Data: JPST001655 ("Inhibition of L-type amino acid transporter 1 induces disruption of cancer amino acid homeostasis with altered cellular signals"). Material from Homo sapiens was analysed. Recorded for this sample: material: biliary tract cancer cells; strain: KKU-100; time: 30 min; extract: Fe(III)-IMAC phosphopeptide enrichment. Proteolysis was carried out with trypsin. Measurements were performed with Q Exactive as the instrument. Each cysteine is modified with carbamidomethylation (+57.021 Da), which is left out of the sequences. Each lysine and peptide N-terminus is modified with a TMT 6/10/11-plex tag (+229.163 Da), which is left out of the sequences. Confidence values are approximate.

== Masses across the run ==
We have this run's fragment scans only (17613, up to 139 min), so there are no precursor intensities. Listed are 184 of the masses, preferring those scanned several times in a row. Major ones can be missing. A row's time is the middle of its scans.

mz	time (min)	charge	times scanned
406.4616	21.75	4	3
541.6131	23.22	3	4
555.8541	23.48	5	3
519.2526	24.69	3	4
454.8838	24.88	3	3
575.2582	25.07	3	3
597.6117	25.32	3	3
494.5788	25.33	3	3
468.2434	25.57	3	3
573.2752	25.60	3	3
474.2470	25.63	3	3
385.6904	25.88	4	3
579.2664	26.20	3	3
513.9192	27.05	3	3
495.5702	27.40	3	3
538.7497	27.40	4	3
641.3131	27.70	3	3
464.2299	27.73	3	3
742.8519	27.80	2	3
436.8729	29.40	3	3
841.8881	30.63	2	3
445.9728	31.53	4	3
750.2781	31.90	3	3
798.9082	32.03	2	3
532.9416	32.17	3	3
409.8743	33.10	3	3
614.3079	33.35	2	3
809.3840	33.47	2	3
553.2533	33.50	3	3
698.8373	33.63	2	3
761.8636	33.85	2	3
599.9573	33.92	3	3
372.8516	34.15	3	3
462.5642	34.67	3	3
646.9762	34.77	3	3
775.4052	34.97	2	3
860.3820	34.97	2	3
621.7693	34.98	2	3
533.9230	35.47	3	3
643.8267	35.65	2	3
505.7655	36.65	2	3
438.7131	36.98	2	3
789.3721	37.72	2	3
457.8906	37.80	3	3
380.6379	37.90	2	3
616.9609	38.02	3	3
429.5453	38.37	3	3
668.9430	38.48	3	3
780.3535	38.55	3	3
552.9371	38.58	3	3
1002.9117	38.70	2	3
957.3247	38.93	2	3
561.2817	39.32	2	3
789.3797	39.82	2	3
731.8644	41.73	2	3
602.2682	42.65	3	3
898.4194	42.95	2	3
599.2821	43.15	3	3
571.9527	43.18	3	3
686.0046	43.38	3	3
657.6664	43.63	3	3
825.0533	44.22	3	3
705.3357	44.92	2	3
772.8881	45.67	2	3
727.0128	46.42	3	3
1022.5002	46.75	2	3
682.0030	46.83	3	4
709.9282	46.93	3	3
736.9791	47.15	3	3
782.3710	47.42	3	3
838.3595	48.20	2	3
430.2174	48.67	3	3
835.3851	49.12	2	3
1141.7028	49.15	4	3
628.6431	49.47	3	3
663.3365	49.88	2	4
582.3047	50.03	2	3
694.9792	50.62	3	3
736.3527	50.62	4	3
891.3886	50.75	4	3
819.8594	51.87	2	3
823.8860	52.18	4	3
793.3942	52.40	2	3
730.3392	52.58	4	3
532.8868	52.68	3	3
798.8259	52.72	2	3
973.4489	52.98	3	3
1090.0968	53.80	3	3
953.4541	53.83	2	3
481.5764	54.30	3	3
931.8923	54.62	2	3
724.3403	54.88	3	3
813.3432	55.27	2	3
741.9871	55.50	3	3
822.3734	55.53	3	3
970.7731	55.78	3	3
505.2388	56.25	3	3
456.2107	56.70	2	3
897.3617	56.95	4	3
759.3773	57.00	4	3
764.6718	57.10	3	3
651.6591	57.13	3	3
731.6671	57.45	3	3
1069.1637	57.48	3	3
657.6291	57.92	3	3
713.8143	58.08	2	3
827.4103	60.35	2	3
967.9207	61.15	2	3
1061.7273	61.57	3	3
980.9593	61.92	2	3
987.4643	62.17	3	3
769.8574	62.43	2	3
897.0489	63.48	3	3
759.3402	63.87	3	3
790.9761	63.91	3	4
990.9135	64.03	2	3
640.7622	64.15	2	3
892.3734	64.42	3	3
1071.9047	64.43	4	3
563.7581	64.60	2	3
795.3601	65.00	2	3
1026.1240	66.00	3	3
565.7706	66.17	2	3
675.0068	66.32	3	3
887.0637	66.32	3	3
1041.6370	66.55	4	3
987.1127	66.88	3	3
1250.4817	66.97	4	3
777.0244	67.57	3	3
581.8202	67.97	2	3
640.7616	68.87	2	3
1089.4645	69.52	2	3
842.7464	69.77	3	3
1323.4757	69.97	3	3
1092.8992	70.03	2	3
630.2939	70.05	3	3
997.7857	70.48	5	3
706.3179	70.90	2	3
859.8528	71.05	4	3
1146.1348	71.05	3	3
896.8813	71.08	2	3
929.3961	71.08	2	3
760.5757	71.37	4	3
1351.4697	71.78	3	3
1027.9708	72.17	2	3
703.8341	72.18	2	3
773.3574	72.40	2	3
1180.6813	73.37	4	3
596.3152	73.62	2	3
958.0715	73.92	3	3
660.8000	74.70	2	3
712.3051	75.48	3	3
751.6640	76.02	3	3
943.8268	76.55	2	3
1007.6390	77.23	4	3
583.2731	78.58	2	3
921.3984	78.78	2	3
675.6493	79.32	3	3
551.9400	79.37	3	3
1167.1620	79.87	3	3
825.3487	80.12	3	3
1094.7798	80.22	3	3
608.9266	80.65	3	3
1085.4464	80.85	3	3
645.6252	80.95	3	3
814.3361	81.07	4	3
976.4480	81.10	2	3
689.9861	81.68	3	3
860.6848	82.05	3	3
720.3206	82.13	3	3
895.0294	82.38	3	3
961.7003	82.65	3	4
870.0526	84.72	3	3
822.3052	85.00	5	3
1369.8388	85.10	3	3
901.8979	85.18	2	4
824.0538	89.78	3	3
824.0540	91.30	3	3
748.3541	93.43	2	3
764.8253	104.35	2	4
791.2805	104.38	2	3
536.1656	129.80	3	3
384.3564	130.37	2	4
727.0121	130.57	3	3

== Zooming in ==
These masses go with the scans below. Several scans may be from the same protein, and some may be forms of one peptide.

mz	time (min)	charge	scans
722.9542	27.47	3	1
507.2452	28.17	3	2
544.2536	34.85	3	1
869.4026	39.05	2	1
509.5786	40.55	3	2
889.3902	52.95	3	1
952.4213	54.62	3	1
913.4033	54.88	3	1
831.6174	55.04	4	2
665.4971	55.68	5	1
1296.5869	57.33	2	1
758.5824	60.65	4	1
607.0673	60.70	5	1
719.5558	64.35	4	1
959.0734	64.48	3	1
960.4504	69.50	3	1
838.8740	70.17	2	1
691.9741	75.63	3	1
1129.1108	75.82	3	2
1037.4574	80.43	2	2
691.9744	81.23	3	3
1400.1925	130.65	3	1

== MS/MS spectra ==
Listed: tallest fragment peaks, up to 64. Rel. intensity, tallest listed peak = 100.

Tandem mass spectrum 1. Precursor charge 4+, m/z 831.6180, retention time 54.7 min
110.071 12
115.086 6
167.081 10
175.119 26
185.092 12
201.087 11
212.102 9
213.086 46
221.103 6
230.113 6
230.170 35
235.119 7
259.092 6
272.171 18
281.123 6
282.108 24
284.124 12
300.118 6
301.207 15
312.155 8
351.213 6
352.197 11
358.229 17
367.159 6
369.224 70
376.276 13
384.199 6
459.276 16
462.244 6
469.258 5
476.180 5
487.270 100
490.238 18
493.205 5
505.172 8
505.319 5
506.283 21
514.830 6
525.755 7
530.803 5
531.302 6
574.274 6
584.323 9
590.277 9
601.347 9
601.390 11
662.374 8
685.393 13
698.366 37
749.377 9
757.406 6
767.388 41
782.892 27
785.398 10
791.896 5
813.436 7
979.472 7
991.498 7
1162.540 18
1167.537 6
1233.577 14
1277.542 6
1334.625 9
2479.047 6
Top candidate: AGEPNS[Phospho]PDAEEANSPDVTAGCDPAGVHPPR
Estimated confidence: almost certain, 99%
Other contenders: n/a
Protein: RNA cytosine C(5)-methyltransferase NSUN2 (NSUN2, Q08J23)
Peak labels:
mz,ion
175.119,y1
272.171,y2
369.224,y3
506.283,y4
662.374,y6
1162.540,y11
1233.577,y12
1334.625,y13
301.207,b1
358.229,b2
487.270,b3
584.323,b4
698.366,b5
351.213,y3-H2O
352.197,y3-NH3
813.436,y8-NH3
469.258,b3-H2O
767.388,b6-H3PO4
979.472,b8-H3PO4
459.276,a3
167.081,int SP-H2O
185.092,int SP
201.087,int AE
212.102,int PN
213.086,int PD
230.113,int TAG
235.119,int HP
259.092,int EE
282.108,int SPD-H2O
284.124,int GEP
300.118,int SPD
312.155,int PDV
462.244,int PAGVH
110.071,imm H
230.170,whole tag

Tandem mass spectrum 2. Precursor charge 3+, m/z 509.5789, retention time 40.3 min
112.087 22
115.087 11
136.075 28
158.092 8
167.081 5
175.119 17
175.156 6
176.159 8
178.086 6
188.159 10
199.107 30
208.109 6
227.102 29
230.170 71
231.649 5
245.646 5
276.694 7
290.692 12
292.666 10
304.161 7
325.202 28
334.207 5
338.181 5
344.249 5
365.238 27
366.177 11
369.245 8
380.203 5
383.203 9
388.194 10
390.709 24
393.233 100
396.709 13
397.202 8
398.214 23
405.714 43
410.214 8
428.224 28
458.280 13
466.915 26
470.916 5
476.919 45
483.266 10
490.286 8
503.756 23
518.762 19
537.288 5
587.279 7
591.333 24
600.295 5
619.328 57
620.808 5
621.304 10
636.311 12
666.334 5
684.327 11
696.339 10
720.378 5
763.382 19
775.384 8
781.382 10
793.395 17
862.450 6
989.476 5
Top candidate: YPEPERPSS[Phospho]R
Estimated confidence: more likely than not, 65%
Other contenders: YPEPERPS[Phospho]SR (less likely, 35%)
These differ only in where the modification sits.
Protein: Protein transport protein Sec16A (SEC16A, O15027)
Peak labels (first sequence):
mz,ion
175.119,y1
393.233,b1
490.286,b2
619.328,b3
158.092,y1-NH3
428.224,y4-H3PO4
292.666,y5-H3PO4²⁺
405.714,y7-H3PO4²⁺
518.762,y9-H3PO4²⁺
365.238,a1
591.333,a3
476.919,prec-H3PO4³⁺
199.107,int PE-CO
227.102,int PE
383.203,int PER
112.087,imm R-NH3
136.075,imm Y
230.170,whole tag

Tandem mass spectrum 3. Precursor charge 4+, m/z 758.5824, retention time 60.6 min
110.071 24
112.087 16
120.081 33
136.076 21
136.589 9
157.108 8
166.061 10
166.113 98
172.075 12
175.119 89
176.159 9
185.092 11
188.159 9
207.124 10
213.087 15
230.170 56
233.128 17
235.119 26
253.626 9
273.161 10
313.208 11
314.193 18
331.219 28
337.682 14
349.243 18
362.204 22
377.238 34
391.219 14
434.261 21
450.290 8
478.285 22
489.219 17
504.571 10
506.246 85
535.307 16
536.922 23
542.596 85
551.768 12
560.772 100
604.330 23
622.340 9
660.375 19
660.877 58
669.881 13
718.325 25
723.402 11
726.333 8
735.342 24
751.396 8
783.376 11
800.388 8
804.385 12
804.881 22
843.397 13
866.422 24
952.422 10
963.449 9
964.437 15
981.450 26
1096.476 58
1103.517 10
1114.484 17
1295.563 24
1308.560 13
Top candidate: FTGS[Phospho]FDDDPDPHRDPYGEEVDRR
Estimated confidence: almost certain, 99%
Other contenders: n/a
Protein: Protein transport protein Sec16A (SEC16A, O15027)
Peak labels:
mz,ion
175.119,y1
331.219,y2
166.113,y2²⁺
273.161,y4²⁺
337.682,y5²⁺
560.772,y9²⁺
542.596,y13³⁺
377.238,b1
478.285,b2
535.307,b3
157.108,y1-H2O
313.208,y2-H2O
314.193,y2-NH3
843.397,y7-NH3
1103.517,y9-NH3
551.768,y9-H2O²⁺
804.385,y13-H2O²⁺
804.881,y13-NH3²⁺
604.330,b4-H3PO4
751.396,b5-H3PO4
866.422,b6-H3PO4
981.450,b7-H3PO4
1096.476,b8-H3PO4
1308.560,b10-H3PO4
349.243,a1
450.290,a2
185.092,int DP-CO
207.124,int PH-CO
213.087,int DP
235.119,int PH
391.219,int PHR
506.246,int DPHR
718.325,int PDPHRD
110.071,imm H
112.087,imm R-NH3
120.081,imm F
136.076,imm Y
230.170,whole tag

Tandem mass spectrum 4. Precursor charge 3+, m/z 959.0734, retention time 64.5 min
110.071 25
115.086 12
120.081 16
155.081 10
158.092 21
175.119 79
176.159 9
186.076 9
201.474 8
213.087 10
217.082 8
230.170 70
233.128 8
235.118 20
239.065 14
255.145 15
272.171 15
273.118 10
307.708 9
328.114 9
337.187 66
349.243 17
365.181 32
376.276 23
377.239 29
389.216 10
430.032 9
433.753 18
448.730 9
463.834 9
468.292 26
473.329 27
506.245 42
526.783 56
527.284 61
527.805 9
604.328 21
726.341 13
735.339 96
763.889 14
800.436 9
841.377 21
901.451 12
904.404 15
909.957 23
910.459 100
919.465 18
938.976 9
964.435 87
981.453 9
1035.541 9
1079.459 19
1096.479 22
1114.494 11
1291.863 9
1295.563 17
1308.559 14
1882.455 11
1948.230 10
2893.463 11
Top candidate: FTGS[Phospho]FDDDPDPHRDPYGEEVDR
Estimated confidence: about even, 55%
Other contenders: FT[Phospho]GSFDDDPDPHRDPYGEEVDR (less likely, 30%)
These differ only in where the modification sits.
Protein: Protein transport protein Sec16A (SEC16A, O15027)
Peak labels (first sequence):
mz,ion
175.119,y1
389.216,y3
964.435,y8
1079.459,y9
735.339,y12²⁺
841.377,y14²⁺
377.239,b1
158.092,y1-NH3
273.118,y2-NH3
726.341,y12-H2O²⁺
604.328,b4-H3PO4
981.453,b7-H3PO4
1096.479,b8-H3PO4
1308.559,b10-H3PO4
349.243,a1
328.114,int DDP
506.245,int DPHR
110.071,imm H
120.081,imm F
230.170,whole tag

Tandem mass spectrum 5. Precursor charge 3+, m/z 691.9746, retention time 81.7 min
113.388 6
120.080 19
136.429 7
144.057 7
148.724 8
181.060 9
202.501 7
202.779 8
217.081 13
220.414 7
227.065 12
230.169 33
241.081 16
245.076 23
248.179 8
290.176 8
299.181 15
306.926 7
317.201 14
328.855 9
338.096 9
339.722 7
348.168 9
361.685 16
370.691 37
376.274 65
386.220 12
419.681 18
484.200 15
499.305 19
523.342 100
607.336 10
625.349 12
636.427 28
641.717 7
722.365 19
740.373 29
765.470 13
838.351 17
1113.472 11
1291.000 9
Top candidate: SS[Phospho]LS[Phospho]GDEEDELFK
Estimated confidence: highly likely, 95%
Other contenders: n/a
Protein: FK506-binding protein 15 (FKBP15, Q5T1M5)
Peak labels:
mz,ion
376.274,y1
523.342,y2
636.427,y3
765.470,y4
317.201,b1
484.200,b2
386.220,b2-H3PO4
499.305,b3-H3PO4
838.351,b6-H3PO4
217.081,int DE-CO
227.065,int DE-H2O
245.076,int DE
120.080,imm F
230.169,whole tag

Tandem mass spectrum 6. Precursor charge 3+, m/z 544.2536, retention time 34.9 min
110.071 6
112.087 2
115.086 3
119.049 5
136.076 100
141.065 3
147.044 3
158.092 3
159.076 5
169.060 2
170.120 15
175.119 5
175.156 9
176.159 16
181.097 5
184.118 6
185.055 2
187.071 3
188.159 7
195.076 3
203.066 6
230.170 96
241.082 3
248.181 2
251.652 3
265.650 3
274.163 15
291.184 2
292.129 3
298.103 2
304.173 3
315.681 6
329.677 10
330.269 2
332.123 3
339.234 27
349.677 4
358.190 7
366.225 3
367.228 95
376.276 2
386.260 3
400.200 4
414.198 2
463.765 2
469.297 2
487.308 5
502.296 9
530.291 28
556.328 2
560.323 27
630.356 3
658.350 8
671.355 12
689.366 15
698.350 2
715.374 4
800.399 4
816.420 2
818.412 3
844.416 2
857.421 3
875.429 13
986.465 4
Top candidate: HYQGEEKS[Phospho]D
Estimated confidence: almost certain, 99%
Other contenders: n/a
Protein: General transcription factor IIF subunit 2 (GTF2F2, P13984)
Peak labels:
mz,ion
367.228,b1
184.118,b1²⁺
530.291,b2
265.650,b2²⁺
658.350,b3
329.677,b3²⁺
715.374,b4
358.190,b4²⁺
844.416,b5
203.066,y2-H3PO4
560.323,y3-H3PO4
689.366,y4-H3PO4
818.412,y5-H3PO4
875.429,y6-H3PO4
698.350,b4-NH3
349.677,b4-NH3²⁺
414.198,b5-NH3²⁺
339.234,a1
502.296,a2
630.356,a3
816.420,a5
159.076,int GE-CO
169.060,int GE-H2O
187.071,int GE
292.129,int YQ
469.297,int EK-H2O
487.308,int EK
110.071,imm H
136.076,imm Y
230.170,whole tag

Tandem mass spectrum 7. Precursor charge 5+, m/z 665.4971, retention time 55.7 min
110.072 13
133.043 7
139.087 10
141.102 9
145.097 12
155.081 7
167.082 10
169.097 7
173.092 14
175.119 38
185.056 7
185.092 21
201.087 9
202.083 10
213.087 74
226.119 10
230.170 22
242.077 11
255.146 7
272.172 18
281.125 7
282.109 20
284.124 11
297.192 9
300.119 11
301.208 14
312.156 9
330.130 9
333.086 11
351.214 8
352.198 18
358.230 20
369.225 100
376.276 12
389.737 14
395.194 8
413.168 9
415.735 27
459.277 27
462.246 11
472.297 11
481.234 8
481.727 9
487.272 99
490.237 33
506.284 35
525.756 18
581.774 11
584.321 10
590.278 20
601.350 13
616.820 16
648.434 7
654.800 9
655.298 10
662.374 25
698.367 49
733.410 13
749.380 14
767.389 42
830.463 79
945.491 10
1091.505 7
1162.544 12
Same neutral mass as scan 1, in a different charge state. Recurring here: scan 1's b4, b5, y1, y2, y3, y4, y6 and y11.
Top candidate: AGEPNS[Phospho]PDAEEANSPDVTAGCDPAGVHPPR
Estimated confidence: almost certain, 99%
Other contenders: n/a
Protein: RNA cytosine C(5)-methyltransferase NSUN2 (NSUN2, Q08J23)
Peak labels:
mz,ion
175.119,y1
272.172,y2
369.225,y3
506.284,y4
662.374,y6
733.410,y7
830.463,y8
415.735,y8²⁺
945.491,y9
1162.544,y11
581.774,y11²⁺
301.208,b1
358.230,b2
487.272,b3
584.321,b4
698.367,b5
255.146,y2-NH3
351.214,y3-H2O
352.198,y3-NH3
767.389,b6-H3PO4
459.277,a3
141.102,int PA-CO
145.097,int TA-CO
155.081,int TA-H2O
167.082,int SP-H2O
169.097,int PA
173.092,int TA
185.092,int SP
201.087,int AE
202.083,int NS
213.087,int PD
226.119,int PAG
282.109,int SPD-H2O
284.124,int GEP
300.119,int SPD
312.156,int PDV
330.130,int AEE
333.086,int GCD
413.168,int PDAE
462.246,int PAGVH
110.072,imm H
133.043,imm C(cam)
230.170,whole tag

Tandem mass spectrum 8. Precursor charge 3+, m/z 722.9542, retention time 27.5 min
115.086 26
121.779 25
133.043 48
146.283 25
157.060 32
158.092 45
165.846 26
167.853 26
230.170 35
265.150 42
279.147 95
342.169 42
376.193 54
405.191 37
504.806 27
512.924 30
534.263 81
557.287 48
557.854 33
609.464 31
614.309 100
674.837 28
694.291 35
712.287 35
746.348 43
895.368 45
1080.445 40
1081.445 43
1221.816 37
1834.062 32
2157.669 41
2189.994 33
Top candidate: SGGS[Phospho]GGCSGAGGASNCGTGSGR
Estimated confidence: more likely than not, 65%
Other contenders: S[Phospho]GGSGGCSGAGGASNCGTGSGR (less likely, 25%)
These differ only in where the modification sits.
Protein: Signal peptidase complex subunit 2 (SPCS2, Q15005)
Peak labels (first sequence):
mz,ion
376.193,y4
534.263,y6
694.291,y7
895.368,y9
1080.445,y12
712.287,b6
158.092,y1-NH3
557.287,b5-H3PO4
614.309,b6-H3PO4
133.043,imm C(cam)
230.170,whole tag
1081.445,y12 iso1

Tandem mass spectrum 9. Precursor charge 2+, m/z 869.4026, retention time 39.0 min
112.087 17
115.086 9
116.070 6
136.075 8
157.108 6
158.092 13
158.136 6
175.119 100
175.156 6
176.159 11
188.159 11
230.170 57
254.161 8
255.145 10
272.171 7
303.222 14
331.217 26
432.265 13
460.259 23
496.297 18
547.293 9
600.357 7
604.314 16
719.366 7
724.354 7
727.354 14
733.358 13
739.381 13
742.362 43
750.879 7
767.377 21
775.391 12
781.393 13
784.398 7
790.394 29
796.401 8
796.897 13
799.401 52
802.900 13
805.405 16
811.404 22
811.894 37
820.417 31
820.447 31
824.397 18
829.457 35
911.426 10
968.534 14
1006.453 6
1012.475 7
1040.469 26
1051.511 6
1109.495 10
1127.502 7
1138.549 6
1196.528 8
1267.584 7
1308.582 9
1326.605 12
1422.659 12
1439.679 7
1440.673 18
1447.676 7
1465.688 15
Top candidate: TESGYGSESS[Phospho]LRR
Estimated confidence: highly likely, 95%
Other contenders: TESGYGSES[Phospho]SLRR (less likely, 5%)
These differ only in where the modification sits.
Protein: Ceramide transfer protein (CERT1, Q9Y5P4)
Peak labels (first sequence):
mz,ion
175.119,y1
331.217,b1
460.259,b2
547.293,b3
604.314,b4
767.377,b5
824.397,b6
911.426,b7
1040.469,b8
1127.502,b9
157.108,y1-H2O
158.092,y1-NH3
600.357,y5-H3PO4
1109.495,b9-H2O
1196.528,b10-H3PO4
733.358,b12-H3PO4²⁺
303.222,a1
432.265,a2
739.381,a5
796.401,a6
1012.475,a8
820.417,prec-H3PO4²⁺
112.087,imm R-NH3
136.075,imm Y
230.170,whole tag

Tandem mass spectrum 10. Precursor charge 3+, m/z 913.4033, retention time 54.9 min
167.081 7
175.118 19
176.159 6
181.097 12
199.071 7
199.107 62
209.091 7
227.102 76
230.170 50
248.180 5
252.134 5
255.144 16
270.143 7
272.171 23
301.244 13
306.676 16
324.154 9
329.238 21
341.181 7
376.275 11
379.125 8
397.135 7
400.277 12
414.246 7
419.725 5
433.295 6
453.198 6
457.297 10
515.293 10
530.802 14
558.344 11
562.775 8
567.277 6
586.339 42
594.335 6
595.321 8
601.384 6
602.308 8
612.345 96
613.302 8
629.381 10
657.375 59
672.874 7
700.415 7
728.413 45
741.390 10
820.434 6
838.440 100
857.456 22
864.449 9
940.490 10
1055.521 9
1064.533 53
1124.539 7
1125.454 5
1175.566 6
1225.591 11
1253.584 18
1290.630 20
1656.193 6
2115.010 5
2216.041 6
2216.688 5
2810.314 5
Top candidate: none found

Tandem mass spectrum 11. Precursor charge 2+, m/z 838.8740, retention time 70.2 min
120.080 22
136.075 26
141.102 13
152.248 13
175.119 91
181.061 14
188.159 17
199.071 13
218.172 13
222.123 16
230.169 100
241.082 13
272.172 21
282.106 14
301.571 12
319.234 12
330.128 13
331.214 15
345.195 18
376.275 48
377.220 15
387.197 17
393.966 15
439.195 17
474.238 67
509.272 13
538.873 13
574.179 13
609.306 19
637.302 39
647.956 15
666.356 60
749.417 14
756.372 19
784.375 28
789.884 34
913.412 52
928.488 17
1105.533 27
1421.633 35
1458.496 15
Top candidate: EDYFEPIS[Phospho]PDR
Estimated confidence: almost certain, 98%
Other contenders: n/a
Protein: Protein virilizer homolog (VIRMA, Q69YN4)
Peak labels:
mz,ion
175.119,y1
387.197,y3
474.238,b2
637.302,b3
784.375,b4
913.412,b5
666.356,y6-H3PO4
1105.533,b7-H2O
331.214,a1
609.306,a3
756.372,a4
789.884,prec-H3PO4²⁺
120.080,imm F
136.075,imm Y
230.169,whole tag

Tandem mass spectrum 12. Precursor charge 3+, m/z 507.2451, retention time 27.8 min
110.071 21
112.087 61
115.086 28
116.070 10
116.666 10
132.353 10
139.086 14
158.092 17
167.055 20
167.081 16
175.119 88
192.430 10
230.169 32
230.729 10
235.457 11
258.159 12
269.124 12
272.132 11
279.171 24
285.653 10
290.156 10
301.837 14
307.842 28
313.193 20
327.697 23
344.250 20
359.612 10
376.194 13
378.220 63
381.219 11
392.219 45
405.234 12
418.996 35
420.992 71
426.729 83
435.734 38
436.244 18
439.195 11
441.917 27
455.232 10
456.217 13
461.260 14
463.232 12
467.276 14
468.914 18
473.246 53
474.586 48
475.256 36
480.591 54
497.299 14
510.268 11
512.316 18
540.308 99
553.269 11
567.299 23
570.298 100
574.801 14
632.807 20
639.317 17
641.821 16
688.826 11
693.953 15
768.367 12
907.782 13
Top candidate: GRGGPES[Phospho]PPSNR
Estimated confidence: almost certain, 99%
Other contenders: n/a
Protein: Rho GTPase-activating protein SYDE1 (SYDE1, Q6ZW31)
Peak labels:
mz,ion
175.119,y1
376.194,y3
473.246,y4
570.298,y5
285.653,y5²⁺
279.171,b4²⁺
327.697,b5²⁺
392.219,b6²⁺
158.092,y1-NH3
272.132,y2-NH3
455.232,y4-H2O
456.217,y4-NH3
553.269,y5-NH3
639.317,y6-H3PO4
768.367,y7-H3PO4
540.308,b4-NH3
426.729,b7-H3PO4²⁺
475.256,b8-H3PO4²⁺
567.299,b10-H3PO4²⁺
474.586,prec-H3PO4³⁺
112.087,imm R-NH3
230.169,whole tag

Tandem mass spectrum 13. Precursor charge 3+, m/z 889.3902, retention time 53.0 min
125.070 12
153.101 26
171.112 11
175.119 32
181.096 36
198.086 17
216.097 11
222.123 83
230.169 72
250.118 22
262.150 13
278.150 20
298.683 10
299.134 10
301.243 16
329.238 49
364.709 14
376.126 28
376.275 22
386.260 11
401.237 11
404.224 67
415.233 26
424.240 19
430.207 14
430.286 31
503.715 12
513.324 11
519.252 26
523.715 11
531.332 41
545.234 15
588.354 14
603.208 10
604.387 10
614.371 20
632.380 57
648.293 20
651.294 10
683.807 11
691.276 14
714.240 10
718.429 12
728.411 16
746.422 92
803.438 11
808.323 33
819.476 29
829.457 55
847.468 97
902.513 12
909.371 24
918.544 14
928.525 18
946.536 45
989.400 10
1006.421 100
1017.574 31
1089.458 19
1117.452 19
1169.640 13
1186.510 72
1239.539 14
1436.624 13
Top candidate: VTTTNTVAST[Phospho]PPT[Phospho]PTCEDAASR
Estimated confidence: more likely than not, 80%
Other contenders: VTTTNTVAS[Phospho]TPPT[Phospho]PTCEDAASR (less likely, 20%)
These differ only in where the modification sits.
Protein: DDB1- and CUL4-associated factor 5 (DCAF5, Q96JK2)
Peak labels (first sequence):
mz,ion
175.119,y1
262.150,y2
404.224,y4
519.252,y5
648.293,y6
808.323,y7
909.371,y8
1006.421,y9
503.715,y9²⁺
691.276,y12²⁺
329.238,b1
430.286,b2
531.332,b3
632.380,b4
746.422,b5
847.468,b6
946.536,b7
1017.574,b8
989.400,y9-NH3
1089.458,y10-H3PO4
545.234,y10-H3PO4²⁺
1186.510,y11-H3PO4
513.324,b3-H2O
614.371,b4-H2O
728.411,b5-H2O
829.457,b6-H2O
928.525,b7-H2O
301.243,a1
604.387,a4
718.429,a5
819.476,a6
918.544,a7
171.112,int VA
198.086,int TN-H2O
216.097,int TN
376.126,int T[Phospho]PP
603.208,int PTCED
230.169,whole tag

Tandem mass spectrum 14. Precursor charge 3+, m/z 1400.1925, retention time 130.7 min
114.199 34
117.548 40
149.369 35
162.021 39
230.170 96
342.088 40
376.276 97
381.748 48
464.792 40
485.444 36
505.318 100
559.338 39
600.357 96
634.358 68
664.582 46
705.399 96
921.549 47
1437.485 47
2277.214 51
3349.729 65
Top candidate: unidentified

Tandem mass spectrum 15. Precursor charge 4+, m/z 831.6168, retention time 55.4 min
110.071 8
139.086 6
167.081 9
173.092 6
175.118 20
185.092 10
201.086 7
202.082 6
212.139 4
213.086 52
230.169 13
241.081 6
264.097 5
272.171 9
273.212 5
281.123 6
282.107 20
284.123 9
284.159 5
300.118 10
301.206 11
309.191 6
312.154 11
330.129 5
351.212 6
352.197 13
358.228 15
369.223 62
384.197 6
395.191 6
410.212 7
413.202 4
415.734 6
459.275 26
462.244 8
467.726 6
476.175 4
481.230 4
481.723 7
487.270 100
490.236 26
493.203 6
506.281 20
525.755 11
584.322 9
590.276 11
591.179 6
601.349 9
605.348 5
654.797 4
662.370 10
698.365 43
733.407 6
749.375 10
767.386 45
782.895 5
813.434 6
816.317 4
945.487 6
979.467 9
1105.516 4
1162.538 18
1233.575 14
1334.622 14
The same precursor as scan 1. Shared peaks include scan 1's y1, y2, y3, y4, y6, y11, y12 and y13.
Top candidate: AGEPNS[Phospho]PDAEEANSPDVTAGCDPAGVHPPR
Estimated confidence: almost certain, 99%
Other contenders: n/a
Protein: RNA cytosine C(5)-methyltransferase NSUN2 (NSUN2, Q08J23)
Peak labels:
mz,ion
175.118,y1
272.171,y2
369.223,y3
506.281,y4
605.348,y5
662.370,y6
733.407,y7
415.734,y8²⁺
945.487,y9
1105.516,y10
1162.538,y11
1233.575,y12
1334.622,y13
301.206,b1
358.228,b2
487.270,b3
584.322,b4
698.365,b5
351.212,y3-H2O
352.197,y3-NH3
813.434,y8-NH3
767.386,b6-H3PO4
979.467,b8-H3PO4
273.212,a1
459.275,a3
167.081,int SP-H2O
173.092,int TA
185.092,int SP
201.086,int AE
202.082,int NS
213.086,int PD
282.107,int SPD-H2O
284.123,int GEP
300.118,int SPD
312.154,int PDV
330.129,int AEE
413.202,int PDVT
462.244,int PAGVH
591.179,int PNS[Phospho]PD
110.071,imm H
230.169,whole tag

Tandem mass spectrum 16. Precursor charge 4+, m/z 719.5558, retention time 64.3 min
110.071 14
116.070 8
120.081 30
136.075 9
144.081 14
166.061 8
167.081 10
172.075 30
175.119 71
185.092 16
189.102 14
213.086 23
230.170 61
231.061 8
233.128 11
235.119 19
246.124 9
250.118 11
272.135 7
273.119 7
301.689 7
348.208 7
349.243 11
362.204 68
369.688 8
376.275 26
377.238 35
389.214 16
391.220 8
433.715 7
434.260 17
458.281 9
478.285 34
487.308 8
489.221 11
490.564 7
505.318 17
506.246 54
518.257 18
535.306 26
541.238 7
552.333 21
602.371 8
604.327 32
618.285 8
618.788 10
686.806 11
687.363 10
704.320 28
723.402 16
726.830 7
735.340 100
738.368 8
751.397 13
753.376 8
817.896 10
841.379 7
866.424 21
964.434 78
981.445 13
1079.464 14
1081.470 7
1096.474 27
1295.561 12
Against scan 3, this peptide measures about 156.11 Da lighter. Recurring here: that scan's b1, b2, b3 and y1. Shifted by that mass, divided by the ion's charge: that scan's y13³⁺ to 490.564 (y12³⁺ here).
Top candidate: FTGS[Phospho]FDDDPDPHRDPYGEEVDR
Estimated confidence: almost certain, 99%
Other contenders: n/a
Protein: Protein transport protein Sec16A (SEC16A, O15027)
Peak labels:
mz,ion
175.119,y1
389.214,y3
518.257,y4
704.320,y6
964.434,y8
1079.464,y9
618.285,y10²⁺
735.340,y12²⁺
490.564,y12³⁺
841.379,y14²⁺
377.238,b1
478.285,b2
535.306,b3
272.135,y2-H2O
273.119,y2-NH3
726.830,y12-NH3²⁺
604.327,b4-H3PO4
751.397,b5-H3PO4
866.424,b6-H3PO4
981.445,b7-H3PO4
1096.474,b8-H3PO4
349.243,a1
185.092,int DP-CO
213.086,int DP
231.061,int DD
235.119,int PH
391.220,int PHR
506.246,int DPHR
110.071,imm H
120.081,imm F
136.075,imm Y
230.170,whole tag
618.788,y10²⁺ iso1

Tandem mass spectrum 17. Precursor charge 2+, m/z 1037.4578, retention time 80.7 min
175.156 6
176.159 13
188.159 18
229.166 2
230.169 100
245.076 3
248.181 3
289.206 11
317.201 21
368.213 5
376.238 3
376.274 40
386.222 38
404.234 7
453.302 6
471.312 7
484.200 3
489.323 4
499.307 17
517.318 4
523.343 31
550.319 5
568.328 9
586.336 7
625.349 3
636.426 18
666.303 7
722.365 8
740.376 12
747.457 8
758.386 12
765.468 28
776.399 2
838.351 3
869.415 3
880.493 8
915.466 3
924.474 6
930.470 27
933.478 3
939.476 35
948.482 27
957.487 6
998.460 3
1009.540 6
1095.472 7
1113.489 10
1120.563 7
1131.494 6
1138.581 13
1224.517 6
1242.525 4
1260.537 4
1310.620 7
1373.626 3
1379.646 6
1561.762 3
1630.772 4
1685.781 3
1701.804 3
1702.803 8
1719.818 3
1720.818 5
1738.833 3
The same neutral mass as scan 5, at another charge. Recurring here: scan 5's b1, b2, y1, y2, y3 and y4.
Top candidate: SS[Phospho]LS[Phospho]GDEEDELFK
Estimated confidence: almost certain, 98%
Other contenders: n/a
Protein: FK506-binding protein 15 (FKBP15, Q5T1M5)
Peak labels:
mz,ion
376.274,y1
523.343,y2
636.426,y3
765.468,y4
880.493,y5
1009.540,y6
1138.581,y7
1310.620,y9
317.201,b1
484.200,b2
747.457,y4-H2O
1120.563,y7-H2O
1379.646,y10-H3PO4
386.222,b2-H3PO4
499.307,b3-H3PO4
666.303,b4-H3PO4
838.351,b6-H3PO4
289.206,a1
230.169,whole tag

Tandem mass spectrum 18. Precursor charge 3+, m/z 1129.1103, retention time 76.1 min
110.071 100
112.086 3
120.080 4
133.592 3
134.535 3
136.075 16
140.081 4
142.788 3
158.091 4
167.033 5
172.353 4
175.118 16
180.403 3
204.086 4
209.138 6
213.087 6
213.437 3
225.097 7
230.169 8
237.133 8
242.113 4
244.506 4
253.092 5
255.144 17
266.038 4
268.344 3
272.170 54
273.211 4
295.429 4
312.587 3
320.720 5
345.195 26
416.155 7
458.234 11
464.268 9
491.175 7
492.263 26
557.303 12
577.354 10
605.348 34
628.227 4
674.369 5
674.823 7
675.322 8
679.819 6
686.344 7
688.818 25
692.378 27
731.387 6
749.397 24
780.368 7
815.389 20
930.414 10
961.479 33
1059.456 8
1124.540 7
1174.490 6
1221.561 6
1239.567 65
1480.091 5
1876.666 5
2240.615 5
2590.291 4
Top candidate: DFLSGPDYDHVTGS[Phospho]DS[Phospho]EDEDEEVGEPR
Estimated confidence: about even, 40%
Other contenders: DFLSGPDYDHVT[Phospho]GSDS[Phospho]EDEDEEVGEPR (less likely, 30%); DFLSGPDYDHVT[Phospho]GS[Phospho]DSEDEDEEVGEPR (less likely, 25%)
These differ only in where the modification sits.
Protein: Rho GTPase-activating protein SYDE1 (SYDE1, Q6ZW31)
Peak labels (first sequence):
mz,ion
175.118,y1
272.170,y2
458.234,y4
557.303,y5
686.344,y6
815.389,y7
930.414,y8
1059.456,y9
1174.490,y10
345.195,b1
492.263,b2
605.348,b3
692.378,b4
749.397,b5
961.479,b7
1124.540,b8
1239.567,b9
688.818,b10²⁺
158.091,y1-NH3
255.144,y2-NH3
674.369,b4-H2O
731.387,b5-H2O
1221.561,b9-H2O
464.268,a2
577.354,a3
209.138,int HV-CO
213.087,int PD
225.097,int DH-CO
237.133,int HV
242.113,int SGP
253.092,int DH
416.155,int YDH
491.175,int PDYD
110.071,imm H
112.086,imm R-NH3
120.080,imm F
136.075,imm Y
230.169,whole tag

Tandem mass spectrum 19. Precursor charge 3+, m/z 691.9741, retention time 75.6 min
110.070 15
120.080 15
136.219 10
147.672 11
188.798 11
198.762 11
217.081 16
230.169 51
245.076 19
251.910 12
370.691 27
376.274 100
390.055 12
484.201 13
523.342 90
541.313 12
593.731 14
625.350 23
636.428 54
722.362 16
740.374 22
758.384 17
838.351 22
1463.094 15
Top candidate: SS[Phospho]LS[Phospho]GDEEDELFK
Estimated confidence: less likely, 35%
Other contenders: S[Phospho]SLS[Phospho]GDEEDELFK (less likely, 30%); S[Phospho]S[Phospho]LSGDEEDELFK (less likely, 20%)
These differ only in where the modification sits.
Protein: FK506-binding protein 15 (FKBP15, Q5T1M5)
Peak labels (first sequence):
mz,ion
376.274,y1
523.342,y2
636.428,y3
484.201,b2
838.351,b6-H3PO4
217.081,int DE-CO
245.076,int DE
120.080,imm F
230.169,whole tag

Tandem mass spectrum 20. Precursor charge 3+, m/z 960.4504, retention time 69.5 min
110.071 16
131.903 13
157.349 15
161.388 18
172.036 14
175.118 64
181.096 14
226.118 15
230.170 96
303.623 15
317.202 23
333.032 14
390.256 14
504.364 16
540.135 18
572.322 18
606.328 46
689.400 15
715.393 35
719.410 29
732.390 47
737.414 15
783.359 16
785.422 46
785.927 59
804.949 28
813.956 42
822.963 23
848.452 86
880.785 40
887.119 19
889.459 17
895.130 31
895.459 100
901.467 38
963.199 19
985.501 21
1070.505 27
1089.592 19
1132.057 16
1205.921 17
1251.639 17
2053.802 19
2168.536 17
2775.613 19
Top candidate: STSTLEIQPSRAS[Phospho]PTS[Phospho]DIESVER
Estimated confidence: about even, 40%
Other contenders: STSTLEIQPSRAS[Phospho]PT[Phospho]SDIESVER (less likely, 35%); STSTLEIQPSRAS[Phospho]PTSDIES[Phospho]VER (less likely, 10%)
These differ only in where the modification sits.
Protein: DDB1- and CUL4-associated factor 5 (DCAF5, Q96JK2)
Peak labels (first sequence):
mz,ion
175.118,y1
732.390,y6
317.202,b1
606.328,b4
719.410,b5
848.452,b6
1089.592,b8
715.393,b11²⁺
785.422,b13-H3PO4²⁺
390.256,a2
230.170,whole tag
785.927,b13-H3PO4²⁺ iso1

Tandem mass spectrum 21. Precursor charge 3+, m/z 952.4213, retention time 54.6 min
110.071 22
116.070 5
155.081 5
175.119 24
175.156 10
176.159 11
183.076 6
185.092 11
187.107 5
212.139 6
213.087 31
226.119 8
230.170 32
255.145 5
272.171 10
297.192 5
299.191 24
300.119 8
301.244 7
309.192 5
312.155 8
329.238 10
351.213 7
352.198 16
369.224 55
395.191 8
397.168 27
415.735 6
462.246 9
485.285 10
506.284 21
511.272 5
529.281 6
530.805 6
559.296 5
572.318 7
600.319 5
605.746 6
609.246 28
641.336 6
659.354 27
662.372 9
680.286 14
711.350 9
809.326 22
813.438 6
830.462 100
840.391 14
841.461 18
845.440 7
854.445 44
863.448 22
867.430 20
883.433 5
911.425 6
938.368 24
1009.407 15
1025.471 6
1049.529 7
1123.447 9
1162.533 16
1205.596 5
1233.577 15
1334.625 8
Relative to scan 15, the neutral mass is about 468.20 Da lighter. Recurring here: that scan's y2, y3, y4, y6, y8²⁺, y11, y12 and y13.
Top candidate: S[Phospho]PDAEEANSPDVTAGCDPAGVHPPR
Estimated confidence: almost certain, 99%
Other contenders: n/a
Protein: RNA cytosine C(5)-methyltransferase NSUN2 (NSUN2, Q08J23)
Peak labels:
mz,ion
175.119,y1
272.171,y2
369.224,y3
506.284,y4
662.372,y6
830.462,y8
415.735,y8²⁺
1162.533,y11
1233.577,y12
1334.625,y13
397.168,b1
609.246,b3
680.286,b4
809.326,b5
938.368,b6
1009.407,b7
1123.447,b8
255.145,y2-NH3
351.213,y3-H2O
352.198,y3-NH3
813.438,y8-NH3
511.272,b3-H3PO4
711.350,b5-H3PO4
840.391,b6-H3PO4
911.425,b7-H3PO4
1025.471,b8-H3PO4
185.092,int SP
213.087,int PD
226.119,int PAG
300.119,int SPD
312.155,int PDV
462.246,int PAGVH
559.296,int PAGVHP
110.071,imm H
230.170,whole tag

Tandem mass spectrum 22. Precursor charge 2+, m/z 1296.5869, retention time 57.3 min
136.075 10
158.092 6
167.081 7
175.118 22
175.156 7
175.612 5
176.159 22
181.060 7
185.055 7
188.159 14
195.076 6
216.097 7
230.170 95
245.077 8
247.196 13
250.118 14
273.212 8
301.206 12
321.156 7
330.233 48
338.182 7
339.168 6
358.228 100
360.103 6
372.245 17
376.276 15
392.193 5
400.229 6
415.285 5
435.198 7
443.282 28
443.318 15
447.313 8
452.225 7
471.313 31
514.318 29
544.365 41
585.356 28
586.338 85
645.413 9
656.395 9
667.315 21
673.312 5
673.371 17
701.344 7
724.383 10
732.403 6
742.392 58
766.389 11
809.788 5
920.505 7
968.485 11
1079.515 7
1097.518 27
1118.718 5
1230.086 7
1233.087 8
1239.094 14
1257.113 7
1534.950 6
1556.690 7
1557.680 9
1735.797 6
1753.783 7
Top candidate: QIDSS[Phospho]PVGGETDETTVSQNYR
Estimated confidence: almost certain, 98%
Other contenders: n/a
Protein: Protein transport protein Sec16A (SEC16A, O15027)
Peak labels:
mz,ion
175.118,y1
338.182,y2
452.225,y3
667.315,y5
766.389,y6
968.485,y8
1097.518,y9
1556.690,y14
358.228,b1
471.313,b2
586.338,b3
673.371,b4
158.092,y1-NH3
321.156,y2-NH3
435.198,y3-NH3
1079.515,y9-H2O
1735.797,y16-NH3
742.392,b5-H3PO4
330.233,a1
443.318,a2
216.097,int SQ
245.077,int DE
136.075,imm Y
230.170,whole tag

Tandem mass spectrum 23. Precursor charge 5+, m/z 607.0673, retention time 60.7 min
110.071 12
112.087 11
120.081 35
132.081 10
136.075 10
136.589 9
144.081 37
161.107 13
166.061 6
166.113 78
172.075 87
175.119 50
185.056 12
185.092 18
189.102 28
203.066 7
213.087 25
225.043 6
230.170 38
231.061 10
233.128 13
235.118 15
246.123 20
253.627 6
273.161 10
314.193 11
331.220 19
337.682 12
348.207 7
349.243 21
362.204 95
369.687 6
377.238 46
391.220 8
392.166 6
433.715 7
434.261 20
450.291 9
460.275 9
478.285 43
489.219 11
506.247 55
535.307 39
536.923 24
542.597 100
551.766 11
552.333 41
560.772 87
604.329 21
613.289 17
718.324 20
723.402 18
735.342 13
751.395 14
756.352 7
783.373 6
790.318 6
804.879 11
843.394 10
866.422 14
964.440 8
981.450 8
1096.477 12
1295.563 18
Same neutral mass as scan 3, in a different charge state and at about the same time. Shared peaks include that scan's b3, y1, y2, y2²⁺, y4²⁺, y5²⁺, y9²⁺ and y13³⁺.
Top candidate: FTGS[Phospho]FDDDPDPHRDPYGEEVDRR
Estimated confidence: almost certain, 99%
Other contenders: n/a
Protein: Protein transport protein Sec16A (SEC16A, O15027)
Peak labels:
mz,ion
175.119,y1
331.220,y2
166.113,y2²⁺
273.161,y4²⁺
337.682,y5²⁺
560.772,y9²⁺
542.597,y13³⁺
613.289,y15³⁺
377.238,b1
478.285,b2
535.307,b3
314.193,y2-NH3
843.394,y7-NH3
551.766,y9-H2O²⁺
756.352,y12-NH3²⁺
804.879,y13-NH3²⁺
460.275,b2-H2O
604.329,b4-H3PO4
751.395,b5-H3PO4
866.422,b6-H3PO4
981.450,b7-H3PO4
1096.477,b8-H3PO4
349.243,a1
450.291,a2
185.092,int DP-CO
203.066,int DD-CO
213.087,int DP
231.061,int DD
235.118,int PH
391.220,int PHR
506.247,int DPHR
718.324,int PDPHRD
110.071,imm H
112.087,imm R-NH3
120.081,imm F
136.075,imm Y
230.170,whole tag

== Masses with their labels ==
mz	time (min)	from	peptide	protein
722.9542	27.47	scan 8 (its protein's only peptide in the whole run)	SGGS[Phospho]GGCSGAGGASNCGTGSGR (site uncertain)	SPCS2 (rests on one peptide)
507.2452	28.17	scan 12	GRGGPES[Phospho]PPSNR	SYDE1
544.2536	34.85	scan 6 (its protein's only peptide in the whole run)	HYQGEEKS[Phospho]D	GTF2F2 (rests on one peptide)
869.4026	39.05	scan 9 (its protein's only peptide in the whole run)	TESGYGSESS[Phospho]LRR (site uncertain)	CERT1 (rests on one peptide)
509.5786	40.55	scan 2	YPEPERPSS[Phospho]R (site uncertain)	SEC16A
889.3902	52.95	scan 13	VTTTNTVAST[Phospho]PPT[Phospho]PTCEDAASR (site uncertain)	DCAF5
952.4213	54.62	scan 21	S[Phospho]PDAEEANSPDVTAGCDPAGVHPPR	NSUN2
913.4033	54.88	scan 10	not assigned	-
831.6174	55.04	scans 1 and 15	AGEPNS[Phospho]PDAEEANSPDVTAGCDPAGVHPPR	NSUN2
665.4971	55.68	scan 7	AGEPNS[Phospho]PDAEEANSPDVTAGCDPAGVHPPR	NSUN2
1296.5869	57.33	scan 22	QIDSS[Phospho]PVGGETDETTVSQNYR	SEC16A
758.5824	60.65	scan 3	FTGS[Phospho]FDDDPDPHRDPYGEEVDRR	SEC16A
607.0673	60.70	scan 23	FTGS[Phospho]FDDDPDPHRDPYGEEVDRR	SEC16A
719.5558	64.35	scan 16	FTGS[Phospho]FDDDPDPHRDPYGEEVDR	SEC16A
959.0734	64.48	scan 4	FTGS[Phospho]FDDDPDPHRDPYGEEVDR (site uncertain)	SEC16A
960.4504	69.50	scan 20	STSTLEIQPSRAS[Phospho]PTS[Phospho]DIESVER (site uncertain)	DCAF5
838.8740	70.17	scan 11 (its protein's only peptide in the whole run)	EDYFEPIS[Phospho]PDR	VIRMA (rests on one peptide)
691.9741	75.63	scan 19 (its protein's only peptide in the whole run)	SS[Phospho]LS[Phospho]GDEEDELFK (site uncertain)	FKBP15 (rests on one peptide)
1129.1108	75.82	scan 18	DFLSGPDYDHVTGS[Phospho]DS[Phospho]EDEDEEVGEPR (site uncertain)	SYDE1
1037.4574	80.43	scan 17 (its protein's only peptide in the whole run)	SS[Phospho]LS[Phospho]GDEEDELFK	FKBP15 (rests on one peptide)
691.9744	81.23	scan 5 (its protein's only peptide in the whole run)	SS[Phospho]LS[Phospho]GDEEDELFK	FKBP15 (rests on one peptide)
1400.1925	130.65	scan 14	not assigned	-

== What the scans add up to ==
- Scans 1, 7, 15 and 21: 2 peptides of RNA cytosine C(5)-methyltransferase NSUN2 (NSUN2, Q08J23). These scans cover residues 738-767 of its 767 residues.
- Scans 2, 3, 4, 16, 22 and 23: 4 peptides of Protein transport protein Sec16A (SEC16A, O15027). These scans cover residues 565-585, 1215-1224 and 1324-1346 of its 2357 residues.
- Scans 12 and 18: 2 peptides of Rho GTPase-activating protein SYDE1 (SYDE1, Q6ZW31). These scans cover residues 639-650 and 668-694 of its 735 residues.
- Scans 13 and 20: 2 peptides of DDB1- and CUL4-associated factor 5 (DCAF5, Q96JK2). These scans cover residues 488-509 and 636-658 of its 942 residues.